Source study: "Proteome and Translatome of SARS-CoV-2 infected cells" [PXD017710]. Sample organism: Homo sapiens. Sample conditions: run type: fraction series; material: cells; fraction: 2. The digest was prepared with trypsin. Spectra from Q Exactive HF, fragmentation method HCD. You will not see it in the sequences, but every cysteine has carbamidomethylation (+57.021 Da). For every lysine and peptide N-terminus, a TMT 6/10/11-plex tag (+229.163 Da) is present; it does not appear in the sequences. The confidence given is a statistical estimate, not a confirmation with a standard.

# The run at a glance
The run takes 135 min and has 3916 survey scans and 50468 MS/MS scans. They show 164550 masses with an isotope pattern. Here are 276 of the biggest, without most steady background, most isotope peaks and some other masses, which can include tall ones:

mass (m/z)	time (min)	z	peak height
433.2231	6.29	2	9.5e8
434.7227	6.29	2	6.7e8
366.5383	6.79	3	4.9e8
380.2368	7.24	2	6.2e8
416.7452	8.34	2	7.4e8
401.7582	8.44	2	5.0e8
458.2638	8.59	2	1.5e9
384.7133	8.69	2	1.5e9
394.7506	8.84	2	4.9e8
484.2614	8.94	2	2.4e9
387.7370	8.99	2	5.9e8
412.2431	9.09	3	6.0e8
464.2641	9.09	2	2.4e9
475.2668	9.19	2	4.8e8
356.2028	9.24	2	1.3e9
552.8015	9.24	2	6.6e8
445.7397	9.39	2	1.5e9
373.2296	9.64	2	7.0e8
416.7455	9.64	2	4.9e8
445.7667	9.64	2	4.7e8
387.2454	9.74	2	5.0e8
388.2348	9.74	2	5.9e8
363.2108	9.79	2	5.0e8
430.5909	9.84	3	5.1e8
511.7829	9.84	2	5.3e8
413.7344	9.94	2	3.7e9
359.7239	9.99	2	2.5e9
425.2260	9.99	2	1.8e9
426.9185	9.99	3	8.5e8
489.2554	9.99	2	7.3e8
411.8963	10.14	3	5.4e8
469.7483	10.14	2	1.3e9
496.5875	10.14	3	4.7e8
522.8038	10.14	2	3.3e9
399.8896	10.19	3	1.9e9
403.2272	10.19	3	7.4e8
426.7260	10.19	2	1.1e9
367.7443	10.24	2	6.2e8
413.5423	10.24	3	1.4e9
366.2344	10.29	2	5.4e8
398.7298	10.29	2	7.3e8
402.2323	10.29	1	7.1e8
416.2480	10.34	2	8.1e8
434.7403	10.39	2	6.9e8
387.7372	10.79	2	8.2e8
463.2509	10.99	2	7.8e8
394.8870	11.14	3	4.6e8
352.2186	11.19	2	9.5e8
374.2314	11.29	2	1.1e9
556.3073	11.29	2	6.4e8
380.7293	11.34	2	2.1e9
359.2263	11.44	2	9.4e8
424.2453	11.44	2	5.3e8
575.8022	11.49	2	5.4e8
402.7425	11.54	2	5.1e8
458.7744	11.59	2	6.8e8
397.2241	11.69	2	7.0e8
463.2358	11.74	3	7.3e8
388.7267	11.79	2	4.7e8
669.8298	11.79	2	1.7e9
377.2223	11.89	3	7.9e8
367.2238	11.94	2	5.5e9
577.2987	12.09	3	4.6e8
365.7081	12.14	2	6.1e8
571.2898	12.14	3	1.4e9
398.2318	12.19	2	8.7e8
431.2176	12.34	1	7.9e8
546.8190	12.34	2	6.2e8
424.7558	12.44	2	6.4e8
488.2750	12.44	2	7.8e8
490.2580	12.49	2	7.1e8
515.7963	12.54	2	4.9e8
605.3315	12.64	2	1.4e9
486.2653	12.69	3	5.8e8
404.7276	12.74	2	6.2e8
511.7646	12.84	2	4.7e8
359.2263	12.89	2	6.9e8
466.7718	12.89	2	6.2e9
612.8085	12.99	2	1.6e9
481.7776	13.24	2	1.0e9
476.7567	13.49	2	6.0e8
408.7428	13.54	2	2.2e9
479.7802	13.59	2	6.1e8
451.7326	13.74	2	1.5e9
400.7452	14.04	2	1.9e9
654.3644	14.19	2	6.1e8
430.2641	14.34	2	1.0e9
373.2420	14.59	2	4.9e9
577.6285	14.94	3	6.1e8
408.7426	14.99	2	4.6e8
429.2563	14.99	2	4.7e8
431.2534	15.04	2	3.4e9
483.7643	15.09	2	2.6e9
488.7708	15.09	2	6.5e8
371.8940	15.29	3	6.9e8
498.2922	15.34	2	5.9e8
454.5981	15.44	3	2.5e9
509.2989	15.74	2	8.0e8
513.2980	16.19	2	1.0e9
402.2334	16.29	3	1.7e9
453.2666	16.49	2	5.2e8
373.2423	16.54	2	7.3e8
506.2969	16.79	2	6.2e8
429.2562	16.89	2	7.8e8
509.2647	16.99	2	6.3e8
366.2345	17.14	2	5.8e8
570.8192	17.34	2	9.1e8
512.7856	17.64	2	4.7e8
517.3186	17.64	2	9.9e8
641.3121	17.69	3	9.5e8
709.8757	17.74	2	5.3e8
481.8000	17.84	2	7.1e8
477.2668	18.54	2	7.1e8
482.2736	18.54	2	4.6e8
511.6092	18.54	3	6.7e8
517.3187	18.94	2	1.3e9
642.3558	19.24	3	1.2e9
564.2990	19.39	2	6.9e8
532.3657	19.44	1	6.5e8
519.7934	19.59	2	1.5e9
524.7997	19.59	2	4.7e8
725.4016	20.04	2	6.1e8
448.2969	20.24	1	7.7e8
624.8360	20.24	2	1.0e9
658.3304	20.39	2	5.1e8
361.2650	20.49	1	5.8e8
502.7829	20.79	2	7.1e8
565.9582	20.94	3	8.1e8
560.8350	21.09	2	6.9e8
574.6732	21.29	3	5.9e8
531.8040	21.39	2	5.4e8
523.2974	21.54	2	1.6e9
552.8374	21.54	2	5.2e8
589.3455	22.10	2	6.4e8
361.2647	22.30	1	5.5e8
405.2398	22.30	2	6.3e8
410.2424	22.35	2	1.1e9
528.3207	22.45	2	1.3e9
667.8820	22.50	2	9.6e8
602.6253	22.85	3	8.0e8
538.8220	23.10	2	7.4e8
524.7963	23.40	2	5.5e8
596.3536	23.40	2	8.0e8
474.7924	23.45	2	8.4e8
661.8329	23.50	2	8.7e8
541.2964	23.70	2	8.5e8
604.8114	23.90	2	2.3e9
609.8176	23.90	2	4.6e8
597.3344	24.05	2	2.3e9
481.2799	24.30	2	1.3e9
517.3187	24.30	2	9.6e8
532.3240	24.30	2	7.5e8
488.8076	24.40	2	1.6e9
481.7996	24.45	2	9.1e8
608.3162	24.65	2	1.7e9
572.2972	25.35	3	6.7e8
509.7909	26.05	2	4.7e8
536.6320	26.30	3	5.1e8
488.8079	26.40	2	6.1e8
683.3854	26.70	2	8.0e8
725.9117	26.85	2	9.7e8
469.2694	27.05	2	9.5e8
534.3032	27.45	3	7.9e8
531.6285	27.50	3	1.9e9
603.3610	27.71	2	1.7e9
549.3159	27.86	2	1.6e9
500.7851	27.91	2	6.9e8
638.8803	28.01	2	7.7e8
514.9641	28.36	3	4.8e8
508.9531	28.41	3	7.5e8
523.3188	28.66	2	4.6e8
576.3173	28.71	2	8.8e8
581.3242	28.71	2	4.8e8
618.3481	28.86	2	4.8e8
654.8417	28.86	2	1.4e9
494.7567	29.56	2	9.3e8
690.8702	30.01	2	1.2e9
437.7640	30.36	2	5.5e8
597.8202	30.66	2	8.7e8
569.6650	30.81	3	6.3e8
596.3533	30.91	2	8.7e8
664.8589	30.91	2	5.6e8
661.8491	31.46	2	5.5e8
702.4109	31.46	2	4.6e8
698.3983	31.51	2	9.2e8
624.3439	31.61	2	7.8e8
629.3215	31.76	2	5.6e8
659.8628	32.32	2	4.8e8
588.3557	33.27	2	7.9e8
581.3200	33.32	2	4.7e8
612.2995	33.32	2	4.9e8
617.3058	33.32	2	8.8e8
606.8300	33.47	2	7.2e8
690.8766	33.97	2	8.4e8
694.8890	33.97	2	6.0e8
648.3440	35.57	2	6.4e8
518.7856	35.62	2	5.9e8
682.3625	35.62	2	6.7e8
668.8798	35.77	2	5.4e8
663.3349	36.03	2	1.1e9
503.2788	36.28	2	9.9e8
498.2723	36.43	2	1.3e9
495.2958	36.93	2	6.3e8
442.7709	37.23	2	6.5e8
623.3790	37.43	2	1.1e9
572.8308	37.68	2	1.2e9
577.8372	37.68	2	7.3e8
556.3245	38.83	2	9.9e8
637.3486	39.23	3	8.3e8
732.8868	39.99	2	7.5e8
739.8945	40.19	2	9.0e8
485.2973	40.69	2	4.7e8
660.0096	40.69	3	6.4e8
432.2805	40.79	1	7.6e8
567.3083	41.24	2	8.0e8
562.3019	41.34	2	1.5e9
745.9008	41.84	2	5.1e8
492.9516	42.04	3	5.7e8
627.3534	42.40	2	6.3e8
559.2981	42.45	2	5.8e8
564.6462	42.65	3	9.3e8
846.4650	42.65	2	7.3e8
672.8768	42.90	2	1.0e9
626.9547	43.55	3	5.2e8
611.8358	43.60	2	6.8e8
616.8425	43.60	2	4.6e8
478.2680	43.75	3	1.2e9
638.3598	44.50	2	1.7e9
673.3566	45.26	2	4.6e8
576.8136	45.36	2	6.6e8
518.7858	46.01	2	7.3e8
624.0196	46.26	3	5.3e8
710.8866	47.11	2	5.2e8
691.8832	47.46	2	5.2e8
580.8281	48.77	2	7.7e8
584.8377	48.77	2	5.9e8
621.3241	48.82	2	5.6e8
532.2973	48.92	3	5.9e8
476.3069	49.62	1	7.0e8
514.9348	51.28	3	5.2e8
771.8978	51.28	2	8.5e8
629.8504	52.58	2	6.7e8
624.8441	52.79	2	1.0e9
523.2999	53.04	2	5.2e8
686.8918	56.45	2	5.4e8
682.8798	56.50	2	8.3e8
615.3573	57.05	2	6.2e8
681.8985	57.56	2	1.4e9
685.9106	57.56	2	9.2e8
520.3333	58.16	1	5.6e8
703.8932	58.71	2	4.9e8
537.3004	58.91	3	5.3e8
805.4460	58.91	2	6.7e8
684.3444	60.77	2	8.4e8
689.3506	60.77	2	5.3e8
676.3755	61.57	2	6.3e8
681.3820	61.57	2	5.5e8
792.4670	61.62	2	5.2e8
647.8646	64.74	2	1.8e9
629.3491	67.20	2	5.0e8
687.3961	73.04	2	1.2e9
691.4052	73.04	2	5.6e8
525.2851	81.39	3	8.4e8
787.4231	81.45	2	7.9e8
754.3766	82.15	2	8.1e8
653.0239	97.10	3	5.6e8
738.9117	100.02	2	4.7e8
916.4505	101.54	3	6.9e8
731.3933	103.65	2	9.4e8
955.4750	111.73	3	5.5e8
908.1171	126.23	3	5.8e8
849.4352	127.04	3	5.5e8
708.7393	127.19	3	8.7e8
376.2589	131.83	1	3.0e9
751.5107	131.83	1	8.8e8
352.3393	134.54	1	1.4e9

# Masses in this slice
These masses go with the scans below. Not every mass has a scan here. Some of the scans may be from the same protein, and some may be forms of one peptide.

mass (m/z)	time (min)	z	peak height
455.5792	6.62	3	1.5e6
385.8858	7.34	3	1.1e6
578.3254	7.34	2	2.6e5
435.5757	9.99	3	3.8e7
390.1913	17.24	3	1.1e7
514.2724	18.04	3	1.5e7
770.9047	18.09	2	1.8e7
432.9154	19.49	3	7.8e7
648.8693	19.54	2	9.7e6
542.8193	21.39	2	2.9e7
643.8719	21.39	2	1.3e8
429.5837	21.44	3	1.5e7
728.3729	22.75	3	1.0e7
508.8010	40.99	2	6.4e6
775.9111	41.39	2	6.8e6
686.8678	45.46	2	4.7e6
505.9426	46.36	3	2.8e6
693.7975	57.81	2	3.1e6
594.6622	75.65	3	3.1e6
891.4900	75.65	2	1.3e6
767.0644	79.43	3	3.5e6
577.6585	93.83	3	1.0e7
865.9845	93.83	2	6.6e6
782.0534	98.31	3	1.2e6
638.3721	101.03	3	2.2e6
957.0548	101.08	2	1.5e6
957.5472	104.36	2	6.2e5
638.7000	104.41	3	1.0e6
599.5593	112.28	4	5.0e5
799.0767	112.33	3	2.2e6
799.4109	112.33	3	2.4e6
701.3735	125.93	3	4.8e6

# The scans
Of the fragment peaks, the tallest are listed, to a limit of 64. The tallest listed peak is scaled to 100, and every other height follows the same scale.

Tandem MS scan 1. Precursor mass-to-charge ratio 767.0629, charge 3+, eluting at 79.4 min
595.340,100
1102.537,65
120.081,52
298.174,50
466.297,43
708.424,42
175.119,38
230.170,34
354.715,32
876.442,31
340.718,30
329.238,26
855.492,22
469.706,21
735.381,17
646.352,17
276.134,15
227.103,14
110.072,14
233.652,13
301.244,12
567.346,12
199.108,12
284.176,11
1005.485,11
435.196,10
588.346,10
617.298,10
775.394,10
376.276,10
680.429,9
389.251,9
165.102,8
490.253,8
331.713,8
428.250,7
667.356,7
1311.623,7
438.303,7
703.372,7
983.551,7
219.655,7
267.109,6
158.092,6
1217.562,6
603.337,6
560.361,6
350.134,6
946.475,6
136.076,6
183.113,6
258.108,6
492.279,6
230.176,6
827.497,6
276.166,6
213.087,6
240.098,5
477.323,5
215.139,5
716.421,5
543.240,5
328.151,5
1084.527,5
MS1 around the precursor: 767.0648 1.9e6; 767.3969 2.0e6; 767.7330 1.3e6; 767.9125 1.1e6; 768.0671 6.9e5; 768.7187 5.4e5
Assignments: y1 = 175.119, y2 = 276.166, y3 = 389.251, y5 = 646.352, y6 = 775.394, y7 = 876.442, y8 = 1005.485, y9 = 1102.537, y10 = 1217.562, b1 = 329.238, b2 = 466.297, b2²⁺ = 233.652, b3 = 595.340, b3²⁺ = 298.174, b4 = 708.424, b4²⁺ = 354.715, b5 = 855.492, b5²⁺ = 428.250, b6 = 983.551, b6²⁺ = 492.279, y1-NH3 = 158.092, y9-H2O = 1084.527, b10-H2O²⁺ = 703.372, a1 = 301.244, a2 = 438.303, a3 = 567.346, a4 = 680.429, a5 = 827.497, internal PE-CO = 199.108, internal DP = 213.087, internal IT = 215.139, internal PE = 227.103, internal EQ-H2O = 240.098, internal EQ = 258.108, internal HE = 267.109, internal FQ = 276.134, internal PET = 328.151, imm(H) = 110.072, imm(F) = 120.081, whole tag = 230.170
Hits:
#1 VHEIFQVDPETEQEITR, high
Source protein: Envoplakin (EVPL, Q92817)

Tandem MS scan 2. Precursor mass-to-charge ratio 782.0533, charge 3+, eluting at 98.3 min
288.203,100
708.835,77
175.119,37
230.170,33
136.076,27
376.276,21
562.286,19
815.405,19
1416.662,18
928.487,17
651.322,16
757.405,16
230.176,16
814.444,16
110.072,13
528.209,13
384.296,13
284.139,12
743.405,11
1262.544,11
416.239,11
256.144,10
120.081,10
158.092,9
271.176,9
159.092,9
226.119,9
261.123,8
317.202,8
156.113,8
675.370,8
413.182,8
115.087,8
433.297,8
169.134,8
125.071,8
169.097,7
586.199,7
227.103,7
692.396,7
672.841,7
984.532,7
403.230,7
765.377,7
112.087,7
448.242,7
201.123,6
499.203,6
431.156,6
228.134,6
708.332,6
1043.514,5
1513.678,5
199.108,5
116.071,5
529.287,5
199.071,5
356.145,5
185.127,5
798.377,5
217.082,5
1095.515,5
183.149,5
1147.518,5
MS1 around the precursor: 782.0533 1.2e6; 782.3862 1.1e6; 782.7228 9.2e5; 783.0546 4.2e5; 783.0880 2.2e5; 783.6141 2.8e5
Assignments: y1 = 175.119, y2 = 288.203, y3 = 403.230, y6 = 815.405, y7 = 928.487, y8 = 1043.514, y12 = 1513.678, b1 = 317.202, b2 = 448.242, b3 = 562.286, b4 = 675.370, b5²⁺ = 416.239, b7²⁺ = 529.287, b9²⁺ = 651.322, b10 = 1416.662, b10²⁺ = 708.835, b11²⁺ = 765.377, y1-NH3 = 158.092, y2-NH3 = 271.176, y6-NH3 = 798.377, b5-NH3 = 814.444, internal PE-CO = 199.108, internal PE = 227.103, internal NL = 228.134, internal PW-CO = 256.144, internal PW = 284.139, internal PEE = 356.145, internal PWE = 413.182, internal WED = 431.156, internal PWED = 528.209, internal PEEDD = 586.199, imm(R-NH3) = 112.087, imm(W) = 159.092, whole tag = 230.170
Hits:
#1 SMNLRPEEDDIPWEDLR, high
Source protein: N-alpha-acetyltransferase 25, NatB auxiliary subunit (NAA25, Q14CX7)

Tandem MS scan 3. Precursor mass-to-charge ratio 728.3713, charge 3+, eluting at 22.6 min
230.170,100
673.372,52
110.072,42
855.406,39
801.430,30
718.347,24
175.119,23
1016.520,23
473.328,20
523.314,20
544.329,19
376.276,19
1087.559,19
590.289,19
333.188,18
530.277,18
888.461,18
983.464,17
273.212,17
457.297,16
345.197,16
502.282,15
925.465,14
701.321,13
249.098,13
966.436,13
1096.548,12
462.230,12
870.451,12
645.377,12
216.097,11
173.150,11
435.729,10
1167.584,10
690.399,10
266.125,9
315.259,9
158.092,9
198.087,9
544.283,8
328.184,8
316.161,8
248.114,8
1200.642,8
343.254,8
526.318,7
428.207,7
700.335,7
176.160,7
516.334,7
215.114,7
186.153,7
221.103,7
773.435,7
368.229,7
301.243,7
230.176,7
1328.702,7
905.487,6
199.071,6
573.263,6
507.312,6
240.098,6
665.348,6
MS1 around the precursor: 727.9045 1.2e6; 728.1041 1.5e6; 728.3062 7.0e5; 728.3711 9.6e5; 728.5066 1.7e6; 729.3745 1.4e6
Assignments: y1 = 175.119, y3 = 333.188, y4 = 462.230, y5 = 590.289, y6 = 718.347, y7 = 855.406, y7²⁺ = 428.207, y8 = 983.464, y9 = 1096.548, y10 = 1167.584, b1 = 343.254, b2 = 457.297, b3 = 544.329, b4 = 673.372, b5 = 801.430, b6 = 888.461, b7 = 1016.520, b8 = 1087.559, b9 = 1200.642, b10 = 1328.702, y1-NH3 = 158.092, y2-NH3 = 215.114, y3-NH3 = 316.161, y5-NH3 = 573.263, y6-H2O = 700.335, y6-NH3 = 701.321, y8-NH3 = 966.436, b3-H2O = 526.318, b6-H2O = 870.451, a1 = 315.259, a3 = 516.334, a4 = 645.377, a5 = 773.435, internal QS-H2O = 198.087, internal QS = 216.097, internal QH = 266.125, imm(H) = 110.072, whole tag = 230.170
Hits:
#1 LNSEQSQALQHQQETGR, high
Source protein: Envoplakin (EVPL, Q92817)

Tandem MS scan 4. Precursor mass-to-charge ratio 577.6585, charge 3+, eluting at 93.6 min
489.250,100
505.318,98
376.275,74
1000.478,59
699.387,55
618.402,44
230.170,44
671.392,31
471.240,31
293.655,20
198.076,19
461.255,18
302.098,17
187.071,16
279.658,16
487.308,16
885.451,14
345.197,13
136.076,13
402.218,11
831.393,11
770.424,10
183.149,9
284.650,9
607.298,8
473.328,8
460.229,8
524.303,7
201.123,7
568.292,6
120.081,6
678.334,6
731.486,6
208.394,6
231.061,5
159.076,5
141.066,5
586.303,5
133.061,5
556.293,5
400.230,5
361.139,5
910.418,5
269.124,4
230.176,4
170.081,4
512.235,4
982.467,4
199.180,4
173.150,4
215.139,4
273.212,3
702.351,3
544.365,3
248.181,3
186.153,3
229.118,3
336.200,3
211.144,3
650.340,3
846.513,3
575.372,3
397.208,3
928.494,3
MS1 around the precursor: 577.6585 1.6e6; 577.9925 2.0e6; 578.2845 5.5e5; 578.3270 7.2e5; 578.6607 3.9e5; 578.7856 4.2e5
Assignments: y1 = 376.275, y2 = 505.318, y3 = 618.402, y4 = 731.486, y5 = 846.513, b1 = 345.197, b2 = 402.218, b3 = 489.250, b4 = 586.303, b5 = 699.387, b6 = 770.424, b7 = 885.451, b8 = 1000.478, y2-H2O = 487.308, b3-H2O = 471.240, b4-H2O = 568.292, b8-H2O = 982.467, a3 = 461.255, a5 = 671.392, internal AD-CO = 159.076, internal PI-CO = 183.149, internal AD = 187.071, internal DL-CO = 201.123, internal PI = 211.144, internal DL = 229.118, internal DD = 231.061, internal ADD = 302.098, internal PIAD = 397.208, internal PIADD = 512.235, whole tag = 230.170
Hits:
#1 DGSPIADDLLEK, high
Source protein: Neurolysin, mitochondrial (NLN, Q9BYT8)

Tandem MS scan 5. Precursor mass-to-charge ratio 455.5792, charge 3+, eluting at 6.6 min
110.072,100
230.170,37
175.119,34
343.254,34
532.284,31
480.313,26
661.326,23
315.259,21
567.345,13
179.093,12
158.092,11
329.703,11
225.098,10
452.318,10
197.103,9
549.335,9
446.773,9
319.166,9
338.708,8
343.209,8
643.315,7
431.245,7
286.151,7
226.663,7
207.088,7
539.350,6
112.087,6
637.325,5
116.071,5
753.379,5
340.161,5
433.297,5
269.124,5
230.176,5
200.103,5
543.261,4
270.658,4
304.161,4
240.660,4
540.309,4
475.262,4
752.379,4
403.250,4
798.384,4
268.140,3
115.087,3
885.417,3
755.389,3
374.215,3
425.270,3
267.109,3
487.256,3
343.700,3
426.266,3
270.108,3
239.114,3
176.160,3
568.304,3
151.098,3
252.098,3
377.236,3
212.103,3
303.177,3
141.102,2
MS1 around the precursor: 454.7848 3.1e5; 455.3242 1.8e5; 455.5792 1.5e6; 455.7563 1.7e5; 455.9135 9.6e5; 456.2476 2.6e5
Assignments: y1 = 175.119, y2 = 303.177, y3 = 374.215, y4 = 475.262, y5 = 532.284, y6 = 661.326, y7 = 798.384, y8 = 885.417, b1 = 343.254, b2 = 480.313, b2²⁺ = 240.660, b3 = 567.345, y1-NH3 = 158.092, y2-NH3 = 286.151, y6-H2O = 643.315, b3-H2O = 549.335, b4-H2O²⁺ = 343.700, b7-H2O²⁺ = 487.256, a1 = 315.259, a2 = 452.318, a3 = 539.350, internal HS-CO = 197.103, internal AQ = 200.103, internal HS-H2O = 207.088, internal HS = 225.098, internal HE-CO = 239.114, internal HE = 267.109, imm(H) = 110.072, imm(R-NH3) = 112.087, whole tag = 230.170
Hits:
#1 IHSHEGTAQR, high
Source protein: Envoplakin (EVPL, Q92817)

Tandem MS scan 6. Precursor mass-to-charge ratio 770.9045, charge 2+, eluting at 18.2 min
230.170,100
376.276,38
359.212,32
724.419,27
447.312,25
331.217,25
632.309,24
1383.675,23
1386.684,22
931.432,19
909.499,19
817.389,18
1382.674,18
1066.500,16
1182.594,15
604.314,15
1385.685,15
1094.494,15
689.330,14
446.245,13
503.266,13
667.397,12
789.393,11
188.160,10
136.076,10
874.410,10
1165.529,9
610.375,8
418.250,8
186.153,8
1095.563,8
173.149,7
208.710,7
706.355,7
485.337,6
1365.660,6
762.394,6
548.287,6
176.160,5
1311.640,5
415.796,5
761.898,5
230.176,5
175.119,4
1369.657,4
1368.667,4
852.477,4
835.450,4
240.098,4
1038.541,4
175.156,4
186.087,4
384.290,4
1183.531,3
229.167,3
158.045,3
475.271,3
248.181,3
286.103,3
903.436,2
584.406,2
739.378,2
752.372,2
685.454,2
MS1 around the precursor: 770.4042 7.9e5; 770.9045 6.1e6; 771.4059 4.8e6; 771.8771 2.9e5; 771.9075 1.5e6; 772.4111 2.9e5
Assignments: y1 = 376.276, y2 = 447.312, y3 = 610.375, y4 = 667.397, y5 = 724.419, y6 = 852.477, y7 = 909.499, y8 = 1038.541, y9 = 1095.563, y9²⁺ = 548.287, y10 = 1182.594, b1 = 359.212, b2 = 446.245, b3 = 503.266, b4 = 632.309, b5 = 689.330, b6 = 817.389, b7 = 874.410, b8 = 931.432, b9 = 1094.494, b10 = 1165.529, y6-NH3 = 835.450, a1 = 331.217, a2 = 418.250, a3 = 475.271, a4 = 604.314, a6 = 789.393, a8 = 903.436, a9 = 1066.500, prec-H2O²⁺ = 761.898, prec-NH3²⁺ = 762.394, internal GQ = 186.087, imm(Y) = 136.076, whole tag = 230.170
Hits:
#1 ESGEGQGGYAK, high
Source protein: NAD(P) transhydrogenase, mitochondrial (NNT, Q13423)

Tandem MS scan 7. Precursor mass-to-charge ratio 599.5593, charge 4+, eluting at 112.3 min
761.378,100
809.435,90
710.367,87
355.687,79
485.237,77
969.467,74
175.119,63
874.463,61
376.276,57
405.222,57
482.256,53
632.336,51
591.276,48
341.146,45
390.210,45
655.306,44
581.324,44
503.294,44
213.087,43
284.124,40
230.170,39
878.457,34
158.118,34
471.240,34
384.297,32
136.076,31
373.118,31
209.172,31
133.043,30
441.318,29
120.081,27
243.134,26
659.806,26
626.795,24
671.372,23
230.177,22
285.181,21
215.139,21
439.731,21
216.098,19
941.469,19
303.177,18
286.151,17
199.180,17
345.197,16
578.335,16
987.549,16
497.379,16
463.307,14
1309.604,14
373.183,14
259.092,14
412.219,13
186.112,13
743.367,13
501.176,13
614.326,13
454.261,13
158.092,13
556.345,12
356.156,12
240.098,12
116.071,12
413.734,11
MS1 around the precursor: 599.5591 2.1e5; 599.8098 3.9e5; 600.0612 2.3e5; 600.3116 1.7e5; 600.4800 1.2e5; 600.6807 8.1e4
Assignments: y1 = 175.119, y2 = 303.177, y3 = 390.210, y4 = 503.294, y5 = 632.336, y6 = 761.378, y7 = 874.463, y8 = 987.549, b1 = 345.197, b2 = 482.256, b3 = 581.324, b4 = 710.367, b4²⁺ = 355.687, b5 = 809.435, b5²⁺ = 405.222, b6 = 969.467, b6²⁺ = 485.237, b8²⁺ = 591.276, b9²⁺ = 626.795, b10 = 1309.604, b10²⁺ = 655.306, y1-NH3 = 158.092, y2-NH3 = 286.151, y3-NH3 = 373.183, y5-H2O = 614.326, y6-H2O = 743.367, a2 = 454.261, a6 = 941.469, internal PD = 213.087, internal IE-CO = 215.139, internal SQ = 216.098, internal IE = 243.134, internal EE = 259.092, internal PDA = 284.124, internal PDAG = 341.146, internal CPD = 373.118, imm(C(cam)) = 133.043, whole tag = 230.170
Hits:
#1 DHVEVCPDAGVIIEELSQR, high
Source protein: Protein arginine methyltransferase NDUFAF7, mitochondrial (NDUFAF7, Q7L592)

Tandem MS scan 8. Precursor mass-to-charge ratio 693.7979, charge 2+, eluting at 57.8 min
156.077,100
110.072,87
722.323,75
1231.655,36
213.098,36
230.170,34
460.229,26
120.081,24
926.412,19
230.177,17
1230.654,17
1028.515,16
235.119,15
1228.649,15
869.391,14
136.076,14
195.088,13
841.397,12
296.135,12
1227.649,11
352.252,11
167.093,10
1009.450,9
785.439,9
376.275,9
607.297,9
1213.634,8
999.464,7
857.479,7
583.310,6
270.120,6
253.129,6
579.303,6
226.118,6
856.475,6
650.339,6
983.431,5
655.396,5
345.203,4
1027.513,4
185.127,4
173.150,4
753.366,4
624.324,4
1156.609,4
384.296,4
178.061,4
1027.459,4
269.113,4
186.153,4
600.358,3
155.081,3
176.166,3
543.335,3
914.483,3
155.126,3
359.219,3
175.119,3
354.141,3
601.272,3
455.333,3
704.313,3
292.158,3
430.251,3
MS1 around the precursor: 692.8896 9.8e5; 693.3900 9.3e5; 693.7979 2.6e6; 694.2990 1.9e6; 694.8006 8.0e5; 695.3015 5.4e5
Assignments: y1 = 156.077, y2 = 213.098, b1 = 345.203, b2 = 460.229, b3 = 607.297, b4 = 722.323, b5 = 869.391, b6 = 926.412, b7 = 1027.459, y2-H2O = 195.088, y3-CH4SO = 296.135, y6-CH4SO = 601.272, b4-H2O = 704.313, b7-H2O = 1009.450, a3 = 579.303, a5 = 841.397, a7 = 999.464, imm(H) = 110.072, imm(F) = 120.081, whole tag = 230.170
Hits:
#1 DDFDFGTM[Oxidation]GH, high
Source protein: NAD(P) transhydrogenase, mitochondrial (NNT, Q13423)

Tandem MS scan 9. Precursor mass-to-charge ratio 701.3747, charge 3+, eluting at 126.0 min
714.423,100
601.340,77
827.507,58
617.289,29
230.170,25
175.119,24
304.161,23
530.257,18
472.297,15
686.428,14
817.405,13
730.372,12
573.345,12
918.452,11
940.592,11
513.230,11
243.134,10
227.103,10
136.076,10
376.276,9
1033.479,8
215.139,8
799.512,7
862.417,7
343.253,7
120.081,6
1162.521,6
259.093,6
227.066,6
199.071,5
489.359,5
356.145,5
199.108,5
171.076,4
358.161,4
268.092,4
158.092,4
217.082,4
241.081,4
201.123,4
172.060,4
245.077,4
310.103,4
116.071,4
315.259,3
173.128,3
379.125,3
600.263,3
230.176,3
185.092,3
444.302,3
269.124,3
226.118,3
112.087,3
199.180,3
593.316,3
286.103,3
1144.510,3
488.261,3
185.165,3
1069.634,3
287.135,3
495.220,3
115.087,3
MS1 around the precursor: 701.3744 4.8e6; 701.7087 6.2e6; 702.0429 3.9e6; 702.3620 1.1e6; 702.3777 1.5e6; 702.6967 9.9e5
Assignments: y1 = 175.119, y2 = 304.161, y4 = 530.257, y5 = 617.289, y6 = 730.372, y7 = 817.405, y8 = 918.452, y9 = 1033.479, y10 = 1162.521, b1 = 343.253, b2 = 472.297, b3 = 601.340, b4 = 714.423, b5 = 827.507, b6 = 940.592, b7 = 1069.634, y1-NH3 = 158.092, y2-NH3 = 287.135, y4-NH3 = 513.230, y5-NH3 = 600.263, y10-H2O = 1144.510, a1 = 315.259, a2 = 444.302, a3 = 573.345, a4 = 686.428, a5 = 799.512, internal SL-CO = 173.128, internal SP = 185.092, internal DT-H2O = 199.071, internal PE-CO = 199.108, internal SL = 201.123, internal EL-CO = 215.139, internal DT = 217.082, internal ED-H2O = 227.066, internal PE = 227.103, internal EE-H2O = 241.081, internal EL = 243.134, internal ED = 245.077, internal EE = 259.093, internal PEE = 356.145, internal LED = 358.161, imm(R-NH3) = 112.087, whole tag = 230.170
Hits:
#1 LEELILEDTSLSPEER, high
Source protein: N-alpha-acetyltransferase 25, NatB auxiliary subunit (NAA25, Q14CX7)

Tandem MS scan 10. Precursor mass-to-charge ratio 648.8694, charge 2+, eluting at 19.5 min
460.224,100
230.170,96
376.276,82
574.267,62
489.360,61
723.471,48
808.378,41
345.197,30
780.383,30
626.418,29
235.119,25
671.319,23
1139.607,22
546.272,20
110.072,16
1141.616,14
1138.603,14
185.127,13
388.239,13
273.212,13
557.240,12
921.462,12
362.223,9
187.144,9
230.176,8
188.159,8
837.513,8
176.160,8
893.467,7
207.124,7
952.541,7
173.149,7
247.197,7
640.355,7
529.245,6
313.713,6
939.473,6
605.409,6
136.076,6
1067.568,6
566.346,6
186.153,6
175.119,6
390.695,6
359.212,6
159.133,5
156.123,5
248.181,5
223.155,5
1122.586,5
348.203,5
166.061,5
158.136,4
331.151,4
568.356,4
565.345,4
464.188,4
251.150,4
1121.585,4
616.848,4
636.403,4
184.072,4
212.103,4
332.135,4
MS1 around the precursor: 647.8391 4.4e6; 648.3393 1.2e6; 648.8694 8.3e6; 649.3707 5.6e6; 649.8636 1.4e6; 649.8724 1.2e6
Assignments: y1 = 376.276, y2 = 489.360, y3 = 626.418, y4 = 723.471, y5 = 837.513, y6 = 952.541, b1 = 345.197, b2 = 460.224, b3 = 574.267, b4 = 671.319, b5 = 808.378, b6 = 921.462, b3-NH3 = 557.240, a3 = 546.272, a5 = 780.383, a6 = 893.467, prec-NH3²⁺ = 640.355, internal PH-CO = 207.124, internal NP = 212.103, internal HL-CO = 223.155, internal PH = 235.119, internal HL = 251.150, internal PHL = 348.203, internal DNPH = 464.188, imm(H) = 110.072, whole tag = 230.170
Hits:
#1 DDNPHLK, high
Source protein: GrpE protein homolog 1, mitochondrial (GRPEL1, Q9HAV7)

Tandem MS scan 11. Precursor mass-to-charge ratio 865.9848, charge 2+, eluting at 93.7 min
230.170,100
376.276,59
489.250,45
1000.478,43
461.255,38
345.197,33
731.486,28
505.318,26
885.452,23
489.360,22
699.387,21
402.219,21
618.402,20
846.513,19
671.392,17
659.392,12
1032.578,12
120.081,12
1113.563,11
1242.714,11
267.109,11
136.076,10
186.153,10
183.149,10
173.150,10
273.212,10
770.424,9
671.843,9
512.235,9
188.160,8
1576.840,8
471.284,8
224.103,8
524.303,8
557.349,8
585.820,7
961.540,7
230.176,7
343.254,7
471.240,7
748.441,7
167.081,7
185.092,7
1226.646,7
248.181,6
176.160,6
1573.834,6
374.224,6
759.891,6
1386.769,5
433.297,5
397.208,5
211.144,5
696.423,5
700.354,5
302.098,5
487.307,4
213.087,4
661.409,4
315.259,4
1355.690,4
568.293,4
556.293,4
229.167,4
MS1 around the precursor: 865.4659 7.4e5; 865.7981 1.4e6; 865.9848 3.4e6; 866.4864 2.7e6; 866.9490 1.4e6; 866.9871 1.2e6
The same neutral mass as scan 4, at another charge and at about the same time. The peaks in common include scan 4's b6, b7, b8, y1, y2, y3, y4 and y5.
Assignments: y1 = 376.276, y2 = 505.318, y3 = 618.402, y4 = 731.486, y5 = 846.513, y6 = 961.540, y7 = 1032.578, y9 = 1242.714, y11 = 1386.769, b1 = 345.197, b2 = 402.219, b3 = 489.250, b5 = 699.387, b6 = 770.424, b7 = 885.452, b8 = 1000.478, b9 = 1113.563, b10 = 1226.646, b11 = 1355.690, y2-H2O = 487.307, b3-H2O = 471.240, b4-H2O = 568.293, a2 = 374.224, a3 = 461.255, a5 = 671.392, internal SP-H2O = 167.081, internal PI-CO = 183.149, internal SP = 185.092, internal PI = 211.144, internal ADD = 302.098, internal PIAD = 397.208, internal PIADD = 512.235, whole tag = 230.170
Hits:
#1 DGSPIADDLLEK, high
Source protein: Neurolysin, mitochondrial (NLN, Q9BYT8)

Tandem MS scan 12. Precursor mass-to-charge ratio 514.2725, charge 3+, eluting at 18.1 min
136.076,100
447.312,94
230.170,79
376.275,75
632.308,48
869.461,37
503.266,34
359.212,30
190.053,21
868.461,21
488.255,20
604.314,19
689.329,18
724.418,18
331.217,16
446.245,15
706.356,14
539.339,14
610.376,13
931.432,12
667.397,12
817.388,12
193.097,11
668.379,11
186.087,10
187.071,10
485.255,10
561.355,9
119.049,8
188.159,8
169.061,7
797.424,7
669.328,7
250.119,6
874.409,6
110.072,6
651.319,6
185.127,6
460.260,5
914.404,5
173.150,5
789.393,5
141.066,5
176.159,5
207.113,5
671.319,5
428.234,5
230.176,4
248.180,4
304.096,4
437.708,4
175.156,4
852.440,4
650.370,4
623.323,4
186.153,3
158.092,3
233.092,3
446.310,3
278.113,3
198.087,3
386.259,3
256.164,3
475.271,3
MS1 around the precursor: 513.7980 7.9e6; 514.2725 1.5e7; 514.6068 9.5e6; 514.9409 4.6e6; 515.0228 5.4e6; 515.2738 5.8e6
Same neutral mass as scan 6, at another charge and at about the same time. Shared peaks include that scan's b6, b7, b8, y1, y2, y3, y4 and y5.
Assignments: y1 = 376.275, y2 = 447.312, y3 = 610.376, y4 = 667.397, y5 = 724.418, b1 = 359.212, b2 = 446.245, b3 = 503.266, b4 = 632.308, b5 = 689.329, b6 = 817.388, b7 = 874.409, b8 = 931.432, y4-NH3 = 650.370, b2-H2O = 428.234, b3-H2O = 485.255, b5-H2O = 671.319, b8-NH3 = 914.404, a1 = 331.217, a3 = 475.271, a4 = 604.314, a6 = 789.393, internal GQ-CO = 158.092, internal GE-H2O = 169.061, internal GQ = 186.087, internal GE = 187.071, internal GGY = 278.113, imm(Y) = 136.076, whole tag = 230.170
Hits:
#1 ESGEGQGGYAK, high
Source protein: NAD(P) transhydrogenase, mitochondrial (NNT, Q13423)

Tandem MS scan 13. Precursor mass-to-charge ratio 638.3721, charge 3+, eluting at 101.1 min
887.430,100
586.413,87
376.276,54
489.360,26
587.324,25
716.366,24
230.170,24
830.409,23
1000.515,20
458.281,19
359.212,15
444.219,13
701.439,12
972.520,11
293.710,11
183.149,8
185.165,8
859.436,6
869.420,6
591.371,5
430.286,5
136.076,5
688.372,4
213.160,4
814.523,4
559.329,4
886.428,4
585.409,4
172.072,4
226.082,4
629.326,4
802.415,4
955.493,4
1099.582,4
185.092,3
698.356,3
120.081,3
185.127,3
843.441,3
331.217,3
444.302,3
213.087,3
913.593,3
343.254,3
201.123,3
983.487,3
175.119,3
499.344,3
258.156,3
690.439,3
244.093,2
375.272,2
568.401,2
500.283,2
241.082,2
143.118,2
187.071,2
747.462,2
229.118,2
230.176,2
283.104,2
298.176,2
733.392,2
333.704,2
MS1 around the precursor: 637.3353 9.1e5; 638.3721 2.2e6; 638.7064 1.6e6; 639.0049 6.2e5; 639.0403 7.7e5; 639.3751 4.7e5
Assignments: y1 = 376.276, y2 = 489.360, y3 = 586.413, y3²⁺ = 293.710, y4 = 701.439, y5 = 814.523, y6 = 913.593, b1 = 359.212, b2 = 458.281, b3 = 587.324, b4 = 716.366, b5 = 830.409, b6 = 887.430, b7 = 1000.515, b8 = 1099.582, y3-H2O = 568.401, b4-H2O = 698.356, b6-H2O = 869.420, b7-NH3 = 983.487, a1 = 331.217, a2 = 430.286, a3 = 559.329, a4 = 688.372, a5 = 802.415, a6 = 859.436, a7 = 972.520, internal NG = 172.072, internal DP-CO = 185.092, internal IV-CO = 185.165, internal VE-CO = 201.123, internal DP = 213.087, internal IV = 213.160, internal EN-H2O = 226.082, internal VE = 229.118, internal EN = 244.093, whole tag = 230.170
Hits:
#1 EVEENGIVLDPLK, high
Source protein: Ceramide transfer protein (CERT1, Q9Y5P4)

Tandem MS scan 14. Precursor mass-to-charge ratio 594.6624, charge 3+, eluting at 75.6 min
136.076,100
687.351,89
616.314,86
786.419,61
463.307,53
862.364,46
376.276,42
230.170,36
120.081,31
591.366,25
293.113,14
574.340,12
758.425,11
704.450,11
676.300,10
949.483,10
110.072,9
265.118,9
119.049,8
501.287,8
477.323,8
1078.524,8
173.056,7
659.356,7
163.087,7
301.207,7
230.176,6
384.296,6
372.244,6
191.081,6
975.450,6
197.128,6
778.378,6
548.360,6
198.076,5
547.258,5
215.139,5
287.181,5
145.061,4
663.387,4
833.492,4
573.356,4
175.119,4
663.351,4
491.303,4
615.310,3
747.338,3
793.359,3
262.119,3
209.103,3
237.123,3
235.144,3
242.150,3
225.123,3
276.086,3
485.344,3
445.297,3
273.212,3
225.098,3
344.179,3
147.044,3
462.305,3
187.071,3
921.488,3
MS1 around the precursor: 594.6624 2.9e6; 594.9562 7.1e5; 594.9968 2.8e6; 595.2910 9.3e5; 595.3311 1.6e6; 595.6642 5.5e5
Assignments: y1 = 376.276, y2 = 463.307, y3 = 591.366, y4 = 704.450, y5 = 833.492, b1 = 301.207, b2 = 372.244, b3 = 501.287, b4 = 616.314, b5 = 687.351, b6 = 786.419, b7 = 949.483, b8 = 1078.524, y2-H2O = 445.297, y3-H2O = 573.356, y3-NH3 = 574.340, y3-H2O²⁺ = 287.181, a1 = 273.212, a5 = 659.356, a6 = 758.425, a7 = 921.488, internal DA = 187.071, internal LQ = 242.150, internal YE-CO = 265.118, internal YE = 293.113, imm(Y) = 136.076, whole tag = 230.170
Hits:
#1 AAEDAVYELQSK, high
Source protein: Envoplakin (EVPL, Q92817)

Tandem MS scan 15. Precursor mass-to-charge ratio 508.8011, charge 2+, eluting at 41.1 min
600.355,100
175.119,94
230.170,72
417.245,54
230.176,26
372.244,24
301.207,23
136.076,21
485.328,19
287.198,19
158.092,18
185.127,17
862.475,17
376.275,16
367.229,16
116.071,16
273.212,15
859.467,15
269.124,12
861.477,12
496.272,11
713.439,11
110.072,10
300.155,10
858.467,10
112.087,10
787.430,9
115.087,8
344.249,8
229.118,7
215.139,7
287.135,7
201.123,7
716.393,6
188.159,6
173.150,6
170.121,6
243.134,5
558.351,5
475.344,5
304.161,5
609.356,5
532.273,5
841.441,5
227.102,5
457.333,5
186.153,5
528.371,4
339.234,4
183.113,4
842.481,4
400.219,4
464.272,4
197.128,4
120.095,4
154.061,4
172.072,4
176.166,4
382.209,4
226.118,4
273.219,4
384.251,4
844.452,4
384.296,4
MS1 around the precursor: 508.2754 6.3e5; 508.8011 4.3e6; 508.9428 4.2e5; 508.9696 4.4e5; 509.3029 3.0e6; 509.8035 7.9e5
Assignments: y1 = 175.119, y2 = 304.161, y3 = 417.245, y4 = 532.273, y6 = 716.393, b1 = 301.207, b2 = 372.244, b3 = 485.328, b4 = 600.355, b5 = 713.439, b6 = 842.481, y1-NH3 = 158.092, y2-NH3 = 287.135, y3-NH3 = 400.219, a1 = 273.212, a2 = 344.249, a3 = 457.333, internal AL = 185.127, internal LD-CO = 201.123, internal LE-CO = 215.139, internal LD = 229.118, internal LE = 243.134, internal ALD = 300.155, imm(R-NH3) = 112.087, whole tag = 230.170
Hits:
#1 AALDLER, high
Source protein: Envoplakin (EVPL, Q92817)

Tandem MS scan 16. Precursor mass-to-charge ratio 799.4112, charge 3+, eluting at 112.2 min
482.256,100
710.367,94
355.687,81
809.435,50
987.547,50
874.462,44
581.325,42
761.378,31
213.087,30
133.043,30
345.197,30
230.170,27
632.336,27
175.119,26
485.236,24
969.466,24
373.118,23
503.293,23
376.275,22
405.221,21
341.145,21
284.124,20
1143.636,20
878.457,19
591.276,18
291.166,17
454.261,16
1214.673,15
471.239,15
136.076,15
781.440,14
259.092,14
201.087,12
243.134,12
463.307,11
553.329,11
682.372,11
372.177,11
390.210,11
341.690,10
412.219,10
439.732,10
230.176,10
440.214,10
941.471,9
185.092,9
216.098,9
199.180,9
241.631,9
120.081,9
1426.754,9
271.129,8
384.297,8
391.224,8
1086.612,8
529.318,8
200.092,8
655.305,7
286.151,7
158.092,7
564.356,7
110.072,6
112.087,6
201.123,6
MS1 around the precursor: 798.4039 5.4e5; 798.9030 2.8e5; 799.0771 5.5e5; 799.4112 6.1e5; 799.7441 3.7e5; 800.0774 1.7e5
Assignments: y1 = 175.119, y3 = 390.210, y4 = 503.293, y5 = 632.336, y6 = 761.378, y7 = 874.462, y8 = 987.547, y9 = 1086.612, y10 = 1143.636, y11 = 1214.673, y13 = 1426.754, b1 = 345.197, b2 = 482.256, b2²⁺ = 241.631, b3 = 581.325, b3²⁺ = 291.166, b4 = 710.367, b4²⁺ = 355.687, b5 = 809.435, b5²⁺ = 405.221, b6 = 969.466, b6²⁺ = 485.236, b8²⁺ = 591.276, b10²⁺ = 655.305, y1-NH3 = 158.092, y2-NH3 = 286.151, a2 = 454.261, a3 = 553.329, a4 = 682.372, a5 = 781.440, a6 = 941.471, internal PD-CO = 185.092, internal LS = 201.123, internal PD = 213.087, internal SQ = 216.098, internal IE = 243.134, internal EE = 259.092, internal PDA = 284.124, internal PDAG = 341.145, internal IEE = 372.177, internal CPD = 373.118, internal PDAGV = 440.214, imm(H) = 110.072, imm(R-NH3) = 112.087, imm(C(cam)) = 133.043, whole tag = 230.170
Hits:
#1 DHVEVCPDAGVIIEELSQR with an M+1 precursor, high
Source protein: Protein arginine methyltransferase NDUFAF7, mitochondrial (NDUFAF7, Q7L592)

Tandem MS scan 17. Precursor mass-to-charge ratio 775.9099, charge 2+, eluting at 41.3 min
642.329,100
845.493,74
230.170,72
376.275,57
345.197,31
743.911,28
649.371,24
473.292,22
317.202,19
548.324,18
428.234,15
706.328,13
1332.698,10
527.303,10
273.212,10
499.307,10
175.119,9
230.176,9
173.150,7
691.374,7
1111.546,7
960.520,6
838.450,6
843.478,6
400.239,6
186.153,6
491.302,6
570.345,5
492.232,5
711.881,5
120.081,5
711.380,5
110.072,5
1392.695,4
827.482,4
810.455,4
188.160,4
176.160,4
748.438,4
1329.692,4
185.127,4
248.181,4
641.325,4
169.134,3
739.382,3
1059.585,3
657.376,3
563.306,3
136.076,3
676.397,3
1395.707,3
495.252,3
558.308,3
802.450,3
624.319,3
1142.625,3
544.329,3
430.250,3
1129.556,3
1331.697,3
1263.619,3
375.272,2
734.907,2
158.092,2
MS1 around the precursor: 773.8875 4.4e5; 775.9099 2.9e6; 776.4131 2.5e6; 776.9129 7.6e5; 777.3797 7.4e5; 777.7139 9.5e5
Assignments: y1 = 376.275, y2 = 491.302, y3 = 548.324, y4 = 649.371, y5 = 748.438, y6 = 845.493, y7 = 960.520, y8 = 1059.585, b1 = 345.197, b2 = 492.232, b4 = 706.328, y2-H2O = 473.292, y6-H2O = 827.482, y9-CH4SO = 1142.625, b2-CH4SO = 428.234, b3-CH4SO = 527.303, b4-CH4SO = 642.329, b5-CH4SO = 739.382, b6-CH4SO = 838.450, b9-CH4SO = 1111.546, a1 = 317.202, a3 = 563.306, prec-CH4SO²⁺ = 743.911, whole tag = 230.170
Hits:
#1 DM[Oxidation]VDPVTGDK, high
Source protein: Nitric oxide synthase-interacting protein (NOSIP, Q9Y314)

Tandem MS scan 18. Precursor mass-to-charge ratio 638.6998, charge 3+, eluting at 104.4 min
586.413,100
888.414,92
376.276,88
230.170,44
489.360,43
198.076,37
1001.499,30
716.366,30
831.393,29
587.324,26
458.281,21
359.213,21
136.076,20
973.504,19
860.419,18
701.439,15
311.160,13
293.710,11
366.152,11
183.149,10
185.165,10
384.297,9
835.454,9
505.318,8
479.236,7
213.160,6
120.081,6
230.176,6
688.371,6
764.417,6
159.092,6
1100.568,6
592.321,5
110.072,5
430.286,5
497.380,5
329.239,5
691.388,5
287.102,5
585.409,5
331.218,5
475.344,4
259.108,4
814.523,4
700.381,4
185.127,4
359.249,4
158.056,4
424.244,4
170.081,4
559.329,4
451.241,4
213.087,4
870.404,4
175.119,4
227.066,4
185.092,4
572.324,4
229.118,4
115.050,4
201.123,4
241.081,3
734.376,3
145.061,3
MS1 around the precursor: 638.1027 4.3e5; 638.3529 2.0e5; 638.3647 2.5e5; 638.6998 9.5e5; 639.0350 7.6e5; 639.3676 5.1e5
Relative to scan 13, this peptide measures about 0.98 Da heavier. Recurring here: scan 13's b3, b4, y1, y2, y3, y3²⁺, y4 and y5. Moved by the same mass: that scan's b5 to 831.393, b6 to 888.414, b7 to 1001.499, b8 to 1100.568.
Assignments: y1 = 376.276, y2 = 489.360, y3 = 586.413, y3²⁺ = 293.710, y4 = 701.439, y5 = 814.523, b1 = 359.213, b2 = 458.281, b3 = 587.324, b4 = 716.366, b5 = 831.393, b6 = 888.414, b7 = 1001.499, b8 = 1100.568, y1-NH3 = 359.249, b6-H2O = 870.404, a1 = 331.218, a2 = 430.286, a3 = 559.329, a4 = 688.371, a6 = 860.419, a7 = 973.504, internal DP-CO = 185.092, internal IV-CO = 185.165, internal VE-CO = 201.123, internal DP = 213.087, internal IV = 213.160, internal VE = 229.118, whole tag = 230.170
Hits:
#1 EVEEN[Deamidated]GIVLDPLK, high
Source protein: Ceramide transfer protein (CERT1, Q9Y5P4)

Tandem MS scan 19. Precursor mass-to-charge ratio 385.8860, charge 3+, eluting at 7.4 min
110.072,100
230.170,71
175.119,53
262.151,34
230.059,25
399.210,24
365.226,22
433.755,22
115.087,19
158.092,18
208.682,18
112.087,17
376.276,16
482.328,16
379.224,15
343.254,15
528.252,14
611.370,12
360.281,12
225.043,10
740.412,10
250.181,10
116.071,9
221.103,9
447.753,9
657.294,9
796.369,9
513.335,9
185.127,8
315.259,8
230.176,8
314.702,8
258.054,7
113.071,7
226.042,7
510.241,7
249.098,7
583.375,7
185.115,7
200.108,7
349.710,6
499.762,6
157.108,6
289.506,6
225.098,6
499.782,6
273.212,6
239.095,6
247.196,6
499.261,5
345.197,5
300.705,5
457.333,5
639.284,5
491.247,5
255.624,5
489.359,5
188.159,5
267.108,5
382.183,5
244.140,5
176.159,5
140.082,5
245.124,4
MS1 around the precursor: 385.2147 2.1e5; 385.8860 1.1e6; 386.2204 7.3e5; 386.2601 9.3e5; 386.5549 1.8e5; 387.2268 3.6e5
Assignments: y1 = 175.119, y2 = 262.151, y3 = 399.210, y3²⁺ = 200.108, y4 = 528.252, y5 = 657.294, b1 = 343.254, b2²⁺ = 250.181, b3²⁺ = 314.702, b4²⁺ = 379.224, b5²⁺ = 447.753, y1-H2O = 157.108, y1-NH3 = 158.092, y2-H2O = 244.140, y2-NH3 = 245.124, y3-NH3 = 382.183, y4-H2O = 510.241, y4-H2O²⁺ = 255.624, y5-H2O = 639.284, y6-NH3 = 796.369, b2-NH3 = 482.328, b3-NH3 = 611.370, b4-NH3 = 740.412, a1 = 315.259, internal HS = 225.098, internal EH-H2O = 249.098, internal EH = 267.108, imm(H) = 110.072, imm(R-NH3) = 112.087, whole tag = 230.170
Hits:
#1 LREEHSR, high
Source protein: Envoplakin (EVPL, Q92817)

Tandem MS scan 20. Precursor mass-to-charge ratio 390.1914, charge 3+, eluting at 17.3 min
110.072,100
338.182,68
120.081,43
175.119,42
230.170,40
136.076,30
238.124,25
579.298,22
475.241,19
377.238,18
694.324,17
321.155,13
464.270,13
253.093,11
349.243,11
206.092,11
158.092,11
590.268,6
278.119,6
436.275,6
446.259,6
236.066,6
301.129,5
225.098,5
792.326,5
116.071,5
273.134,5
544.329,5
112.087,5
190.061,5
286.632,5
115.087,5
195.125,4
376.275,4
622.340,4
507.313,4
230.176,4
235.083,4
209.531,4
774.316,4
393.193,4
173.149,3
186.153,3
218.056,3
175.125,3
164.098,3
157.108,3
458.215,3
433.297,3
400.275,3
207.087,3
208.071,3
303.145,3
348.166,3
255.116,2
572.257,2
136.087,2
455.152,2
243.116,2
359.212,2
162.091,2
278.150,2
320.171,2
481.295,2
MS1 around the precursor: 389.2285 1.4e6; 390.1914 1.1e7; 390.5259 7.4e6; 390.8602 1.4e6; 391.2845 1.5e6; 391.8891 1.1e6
Assignments: y1 = 175.119, y2 = 338.182, y3 = 475.241, y3²⁺ = 238.124, y4 = 590.268, y6 = 792.326, b1 = 377.238, b2 = 464.270, b3 = 579.298, b4 = 694.324, y1-H2O = 157.108, y1-NH3 = 158.092, y2-H2O = 320.171, y2-NH3 = 321.155, y3-NH3 = 458.215, y4-H2O = 572.257, y4-H2O²⁺ = 286.632, y6-H2O = 774.316, b2-H2O = 446.259, a1 = 349.243, a2 = 436.275, internal DH-CO = 225.098, internal DH = 253.093, internal HY-CO = 273.134, internal HY = 301.129, internal SDDH = 455.152, imm(H) = 110.072, imm(R-NH3) = 112.087, imm(F) = 120.081, imm(Y) = 136.076, whole tag = 230.170
Hits:
#1 FSDDHYR, high
Source protein: NAD(P) transhydrogenase, mitochondrial (NNT, Q13423)

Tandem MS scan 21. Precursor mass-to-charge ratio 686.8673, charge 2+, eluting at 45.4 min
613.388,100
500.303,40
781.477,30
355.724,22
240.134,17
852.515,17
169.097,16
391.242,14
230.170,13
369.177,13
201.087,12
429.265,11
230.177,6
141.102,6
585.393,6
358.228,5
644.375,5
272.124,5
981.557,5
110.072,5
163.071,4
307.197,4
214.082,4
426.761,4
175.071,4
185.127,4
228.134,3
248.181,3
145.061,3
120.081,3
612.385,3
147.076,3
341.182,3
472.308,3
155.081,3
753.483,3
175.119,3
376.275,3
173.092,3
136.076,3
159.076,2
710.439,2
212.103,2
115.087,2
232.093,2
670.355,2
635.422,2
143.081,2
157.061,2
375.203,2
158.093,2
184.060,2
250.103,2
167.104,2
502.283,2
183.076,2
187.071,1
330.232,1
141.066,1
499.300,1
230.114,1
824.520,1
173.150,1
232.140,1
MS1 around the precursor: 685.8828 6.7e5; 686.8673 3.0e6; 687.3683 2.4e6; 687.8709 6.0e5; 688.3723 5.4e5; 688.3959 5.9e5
Assignments: y2 = 163.071, y3 = 250.103, b1 = 358.228, b2 = 429.265, b3 = 500.303, b4 = 613.388, b5 = 710.439, b6 = 781.477, b7 = 852.515, b8 = 981.557, y2-H2O = 145.061, y3-H2O = 232.093, a1 = 330.232, a3 = 472.308, a4 = 585.393, a6 = 753.483, a7 = 824.520, internal AA-CO = 115.087, internal AS-H2O = 141.066, internal PA-CO = 141.102, internal AA = 143.081, internal SS-CO = 147.076, internal SS-H2O = 157.061, internal AS = 159.076, internal PA = 169.097, internal AE-CO = 173.092, internal SS = 175.071, internal AE-H2O = 183.076, internal AL = 185.127, internal AE = 201.087, internal AAS-H2O = 212.103, internal AAS = 230.114, internal PAA = 240.134, internal AAE = 272.124, internal PAAE = 369.177, whole tag = 230.170
Hits:
#1 QAALPAAEAASSG, high
Source protein: UPF0449 protein C19orf25 (C19orf25, Q9UFG5)

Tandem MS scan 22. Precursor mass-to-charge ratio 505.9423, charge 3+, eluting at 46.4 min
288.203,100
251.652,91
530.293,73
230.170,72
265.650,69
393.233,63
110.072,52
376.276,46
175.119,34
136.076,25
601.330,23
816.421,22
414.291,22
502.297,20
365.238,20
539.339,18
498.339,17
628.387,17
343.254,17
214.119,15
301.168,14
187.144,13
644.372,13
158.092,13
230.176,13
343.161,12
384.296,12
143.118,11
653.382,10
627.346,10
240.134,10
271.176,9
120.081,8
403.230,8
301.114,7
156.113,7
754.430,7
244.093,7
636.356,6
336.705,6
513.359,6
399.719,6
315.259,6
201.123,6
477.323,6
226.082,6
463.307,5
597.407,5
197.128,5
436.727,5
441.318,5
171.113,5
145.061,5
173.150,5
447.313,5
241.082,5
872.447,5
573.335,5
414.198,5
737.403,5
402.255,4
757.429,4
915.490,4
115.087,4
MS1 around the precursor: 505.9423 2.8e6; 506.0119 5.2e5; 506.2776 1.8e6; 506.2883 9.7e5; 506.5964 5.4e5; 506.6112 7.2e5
Assignments: y1 = 175.119, y2 = 288.203, y3 = 403.230, y5 = 644.372, y7 = 816.421, y8 = 915.490, b1 = 393.233, b2 = 530.293, b2²⁺ = 265.650, b3 = 601.330, b3²⁺ = 301.168, b6 = 872.447, b6²⁺ = 436.727, y1-NH3 = 158.092, y2-NH3 = 271.176, y5-NH3 = 627.346, a1 = 365.238, a2 = 502.297, a3 = 573.335, internal AV-CO = 143.118, internal AV = 171.113, internal DQ = 244.093, internal GDQ = 301.114, internal AVGD = 343.161, internal GDQL = 414.198, imm(H) = 110.072, imm(Y) = 136.076, whole tag = 230.170
Hits:
#1 YHAVGDQLDLR, high
Source protein: Envoplakin (EVPL, Q92817)

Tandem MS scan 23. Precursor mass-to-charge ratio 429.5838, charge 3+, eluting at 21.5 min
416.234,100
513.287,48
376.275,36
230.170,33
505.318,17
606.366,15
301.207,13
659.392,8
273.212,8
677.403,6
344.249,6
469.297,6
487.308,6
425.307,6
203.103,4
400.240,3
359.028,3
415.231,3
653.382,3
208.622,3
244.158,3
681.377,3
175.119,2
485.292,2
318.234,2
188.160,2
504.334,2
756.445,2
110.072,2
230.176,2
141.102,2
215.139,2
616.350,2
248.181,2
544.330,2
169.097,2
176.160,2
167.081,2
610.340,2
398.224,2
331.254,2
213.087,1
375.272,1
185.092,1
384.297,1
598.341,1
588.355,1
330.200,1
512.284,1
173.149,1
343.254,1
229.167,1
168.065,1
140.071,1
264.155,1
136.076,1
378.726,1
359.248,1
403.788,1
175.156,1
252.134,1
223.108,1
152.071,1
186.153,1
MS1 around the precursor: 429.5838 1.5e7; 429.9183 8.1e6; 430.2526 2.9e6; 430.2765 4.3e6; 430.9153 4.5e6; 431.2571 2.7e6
Assignments: y1 = 376.275, y2 = 505.318, y3 = 606.366, y4 = 677.403, b1 = 301.207, b2 = 416.234, b3 = 513.287, b4 = 610.340, b5 = 681.377, y1-NH3 = 359.248, y2-H2O = 487.308, y2-H2O²⁺ = 244.158, y3-H2O = 588.355, y4-H2O = 659.392, y4-H2O²⁺ = 330.200, y5-H2O = 756.445, y5-H2O²⁺ = 378.726, b2-H2O = 398.224, a1 = 273.212, a3 = 485.292, a5 = 653.382, internal PA-CO = 141.102, internal PA = 169.097, internal DP-CO = 185.092, internal DP = 213.087, whole tag = 230.170
Hits:
#1 ADPPATEK, high
Source protein: GrpE protein homolog 1, mitochondrial (GRPEL1, Q9HAV7)

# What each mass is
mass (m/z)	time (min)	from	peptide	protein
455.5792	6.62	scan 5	IHSHEGTAQR	EVPL
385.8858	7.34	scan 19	LREEHSR	EVPL
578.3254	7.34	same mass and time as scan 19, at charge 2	LREEHSR	EVPL
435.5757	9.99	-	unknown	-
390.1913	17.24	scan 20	FSDDHYR	NNT
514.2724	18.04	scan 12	ESGEGQGGYAK	NNT
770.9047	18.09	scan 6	ESGEGQGGYAK	NNT
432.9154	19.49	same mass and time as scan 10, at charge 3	DDNPHLK	GRPEL1
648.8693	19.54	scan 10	DDNPHLK	GRPEL1
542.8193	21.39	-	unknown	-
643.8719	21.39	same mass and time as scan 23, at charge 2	ADPPATEK	GRPEL1
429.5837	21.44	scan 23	ADPPATEK	GRPEL1
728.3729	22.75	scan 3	LNSEQSQALQHQQETGR	EVPL
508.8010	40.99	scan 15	AALDLER	EVPL
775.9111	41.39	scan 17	DM[Oxidation]VDPVTGDK	NOSIP
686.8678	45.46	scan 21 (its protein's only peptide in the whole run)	QAALPAAEAASSG	C19orf25 (rests on one peptide)
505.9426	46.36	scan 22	YHAVGDQLDLR	EVPL
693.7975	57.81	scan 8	DDFDFGTM[Oxidation]GH	NNT
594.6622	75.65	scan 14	AAEDAVYELQSK	EVPL
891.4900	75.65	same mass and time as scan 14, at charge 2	AAEDAVYELQSK	EVPL
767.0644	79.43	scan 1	VHEIFQVDPETEQEITR	EVPL
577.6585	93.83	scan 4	DGSPIADDLLEK	NLN
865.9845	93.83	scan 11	DGSPIADDLLEK	NLN
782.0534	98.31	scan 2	SMNLRPEEDDIPWEDLR	NAA25
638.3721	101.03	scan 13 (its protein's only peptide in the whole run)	EVEENGIVLDPLK	CERT1 (rests on one peptide)
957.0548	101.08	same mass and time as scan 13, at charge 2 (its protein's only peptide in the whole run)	EVEENGIVLDPLK	CERT1 (rests on one peptide)
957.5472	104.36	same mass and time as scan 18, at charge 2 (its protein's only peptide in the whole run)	EVEEN[Deamidated]GIVLDPLK	CERT1 (rests on one peptide)
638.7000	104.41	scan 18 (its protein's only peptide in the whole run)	EVEEN[Deamidated]GIVLDPLK	CERT1 (rests on one peptide)
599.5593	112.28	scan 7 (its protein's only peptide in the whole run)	DHVEVCPDAGVIIEELSQR	NDUFAF7 (rests on one peptide)
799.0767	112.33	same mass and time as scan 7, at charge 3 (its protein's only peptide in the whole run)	DHVEVCPDAGVIIEELSQR	NDUFAF7 (rests on one peptide)
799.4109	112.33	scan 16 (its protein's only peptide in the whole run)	DHVEVCPDAGVIIEELSQR with an M+1 precursor	NDUFAF7 (rests on one peptide)
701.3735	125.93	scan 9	LEELILEDTSLSPEER	NAA25

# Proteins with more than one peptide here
- Scans 1, 3, 5, 14, 15, 19 and 22: 7 peptides of Envoplakin (EVPL, Q92817). These scans cover residues 69-85, 566-575, 633-639, 731-741, 1196-1212, 1346-1357 and 1384-1390 of its 2033 residues.
- Scans 2 and 9: 2 peptides of N-alpha-acetyltransferase 25, NatB auxiliary subunit (NAA25, Q14CX7). These scans cover residues 637-653 and 920-935 of its 972 residues.
- Scans 6, 8, 12 and 20: 3 peptides of NAD(P) transhydrogenase, mitochondrial (NNT, Q13423). These scans cover residues 101-107, 280-290 and 412-421 of its 1086 residues.
- Scans 10 and 23: 2 peptides of GrpE protein homolog 1, mitochondrial (GRPEL1, Q9HAV7). These scans cover residues 51-58 and 132-138 of its 217 residues.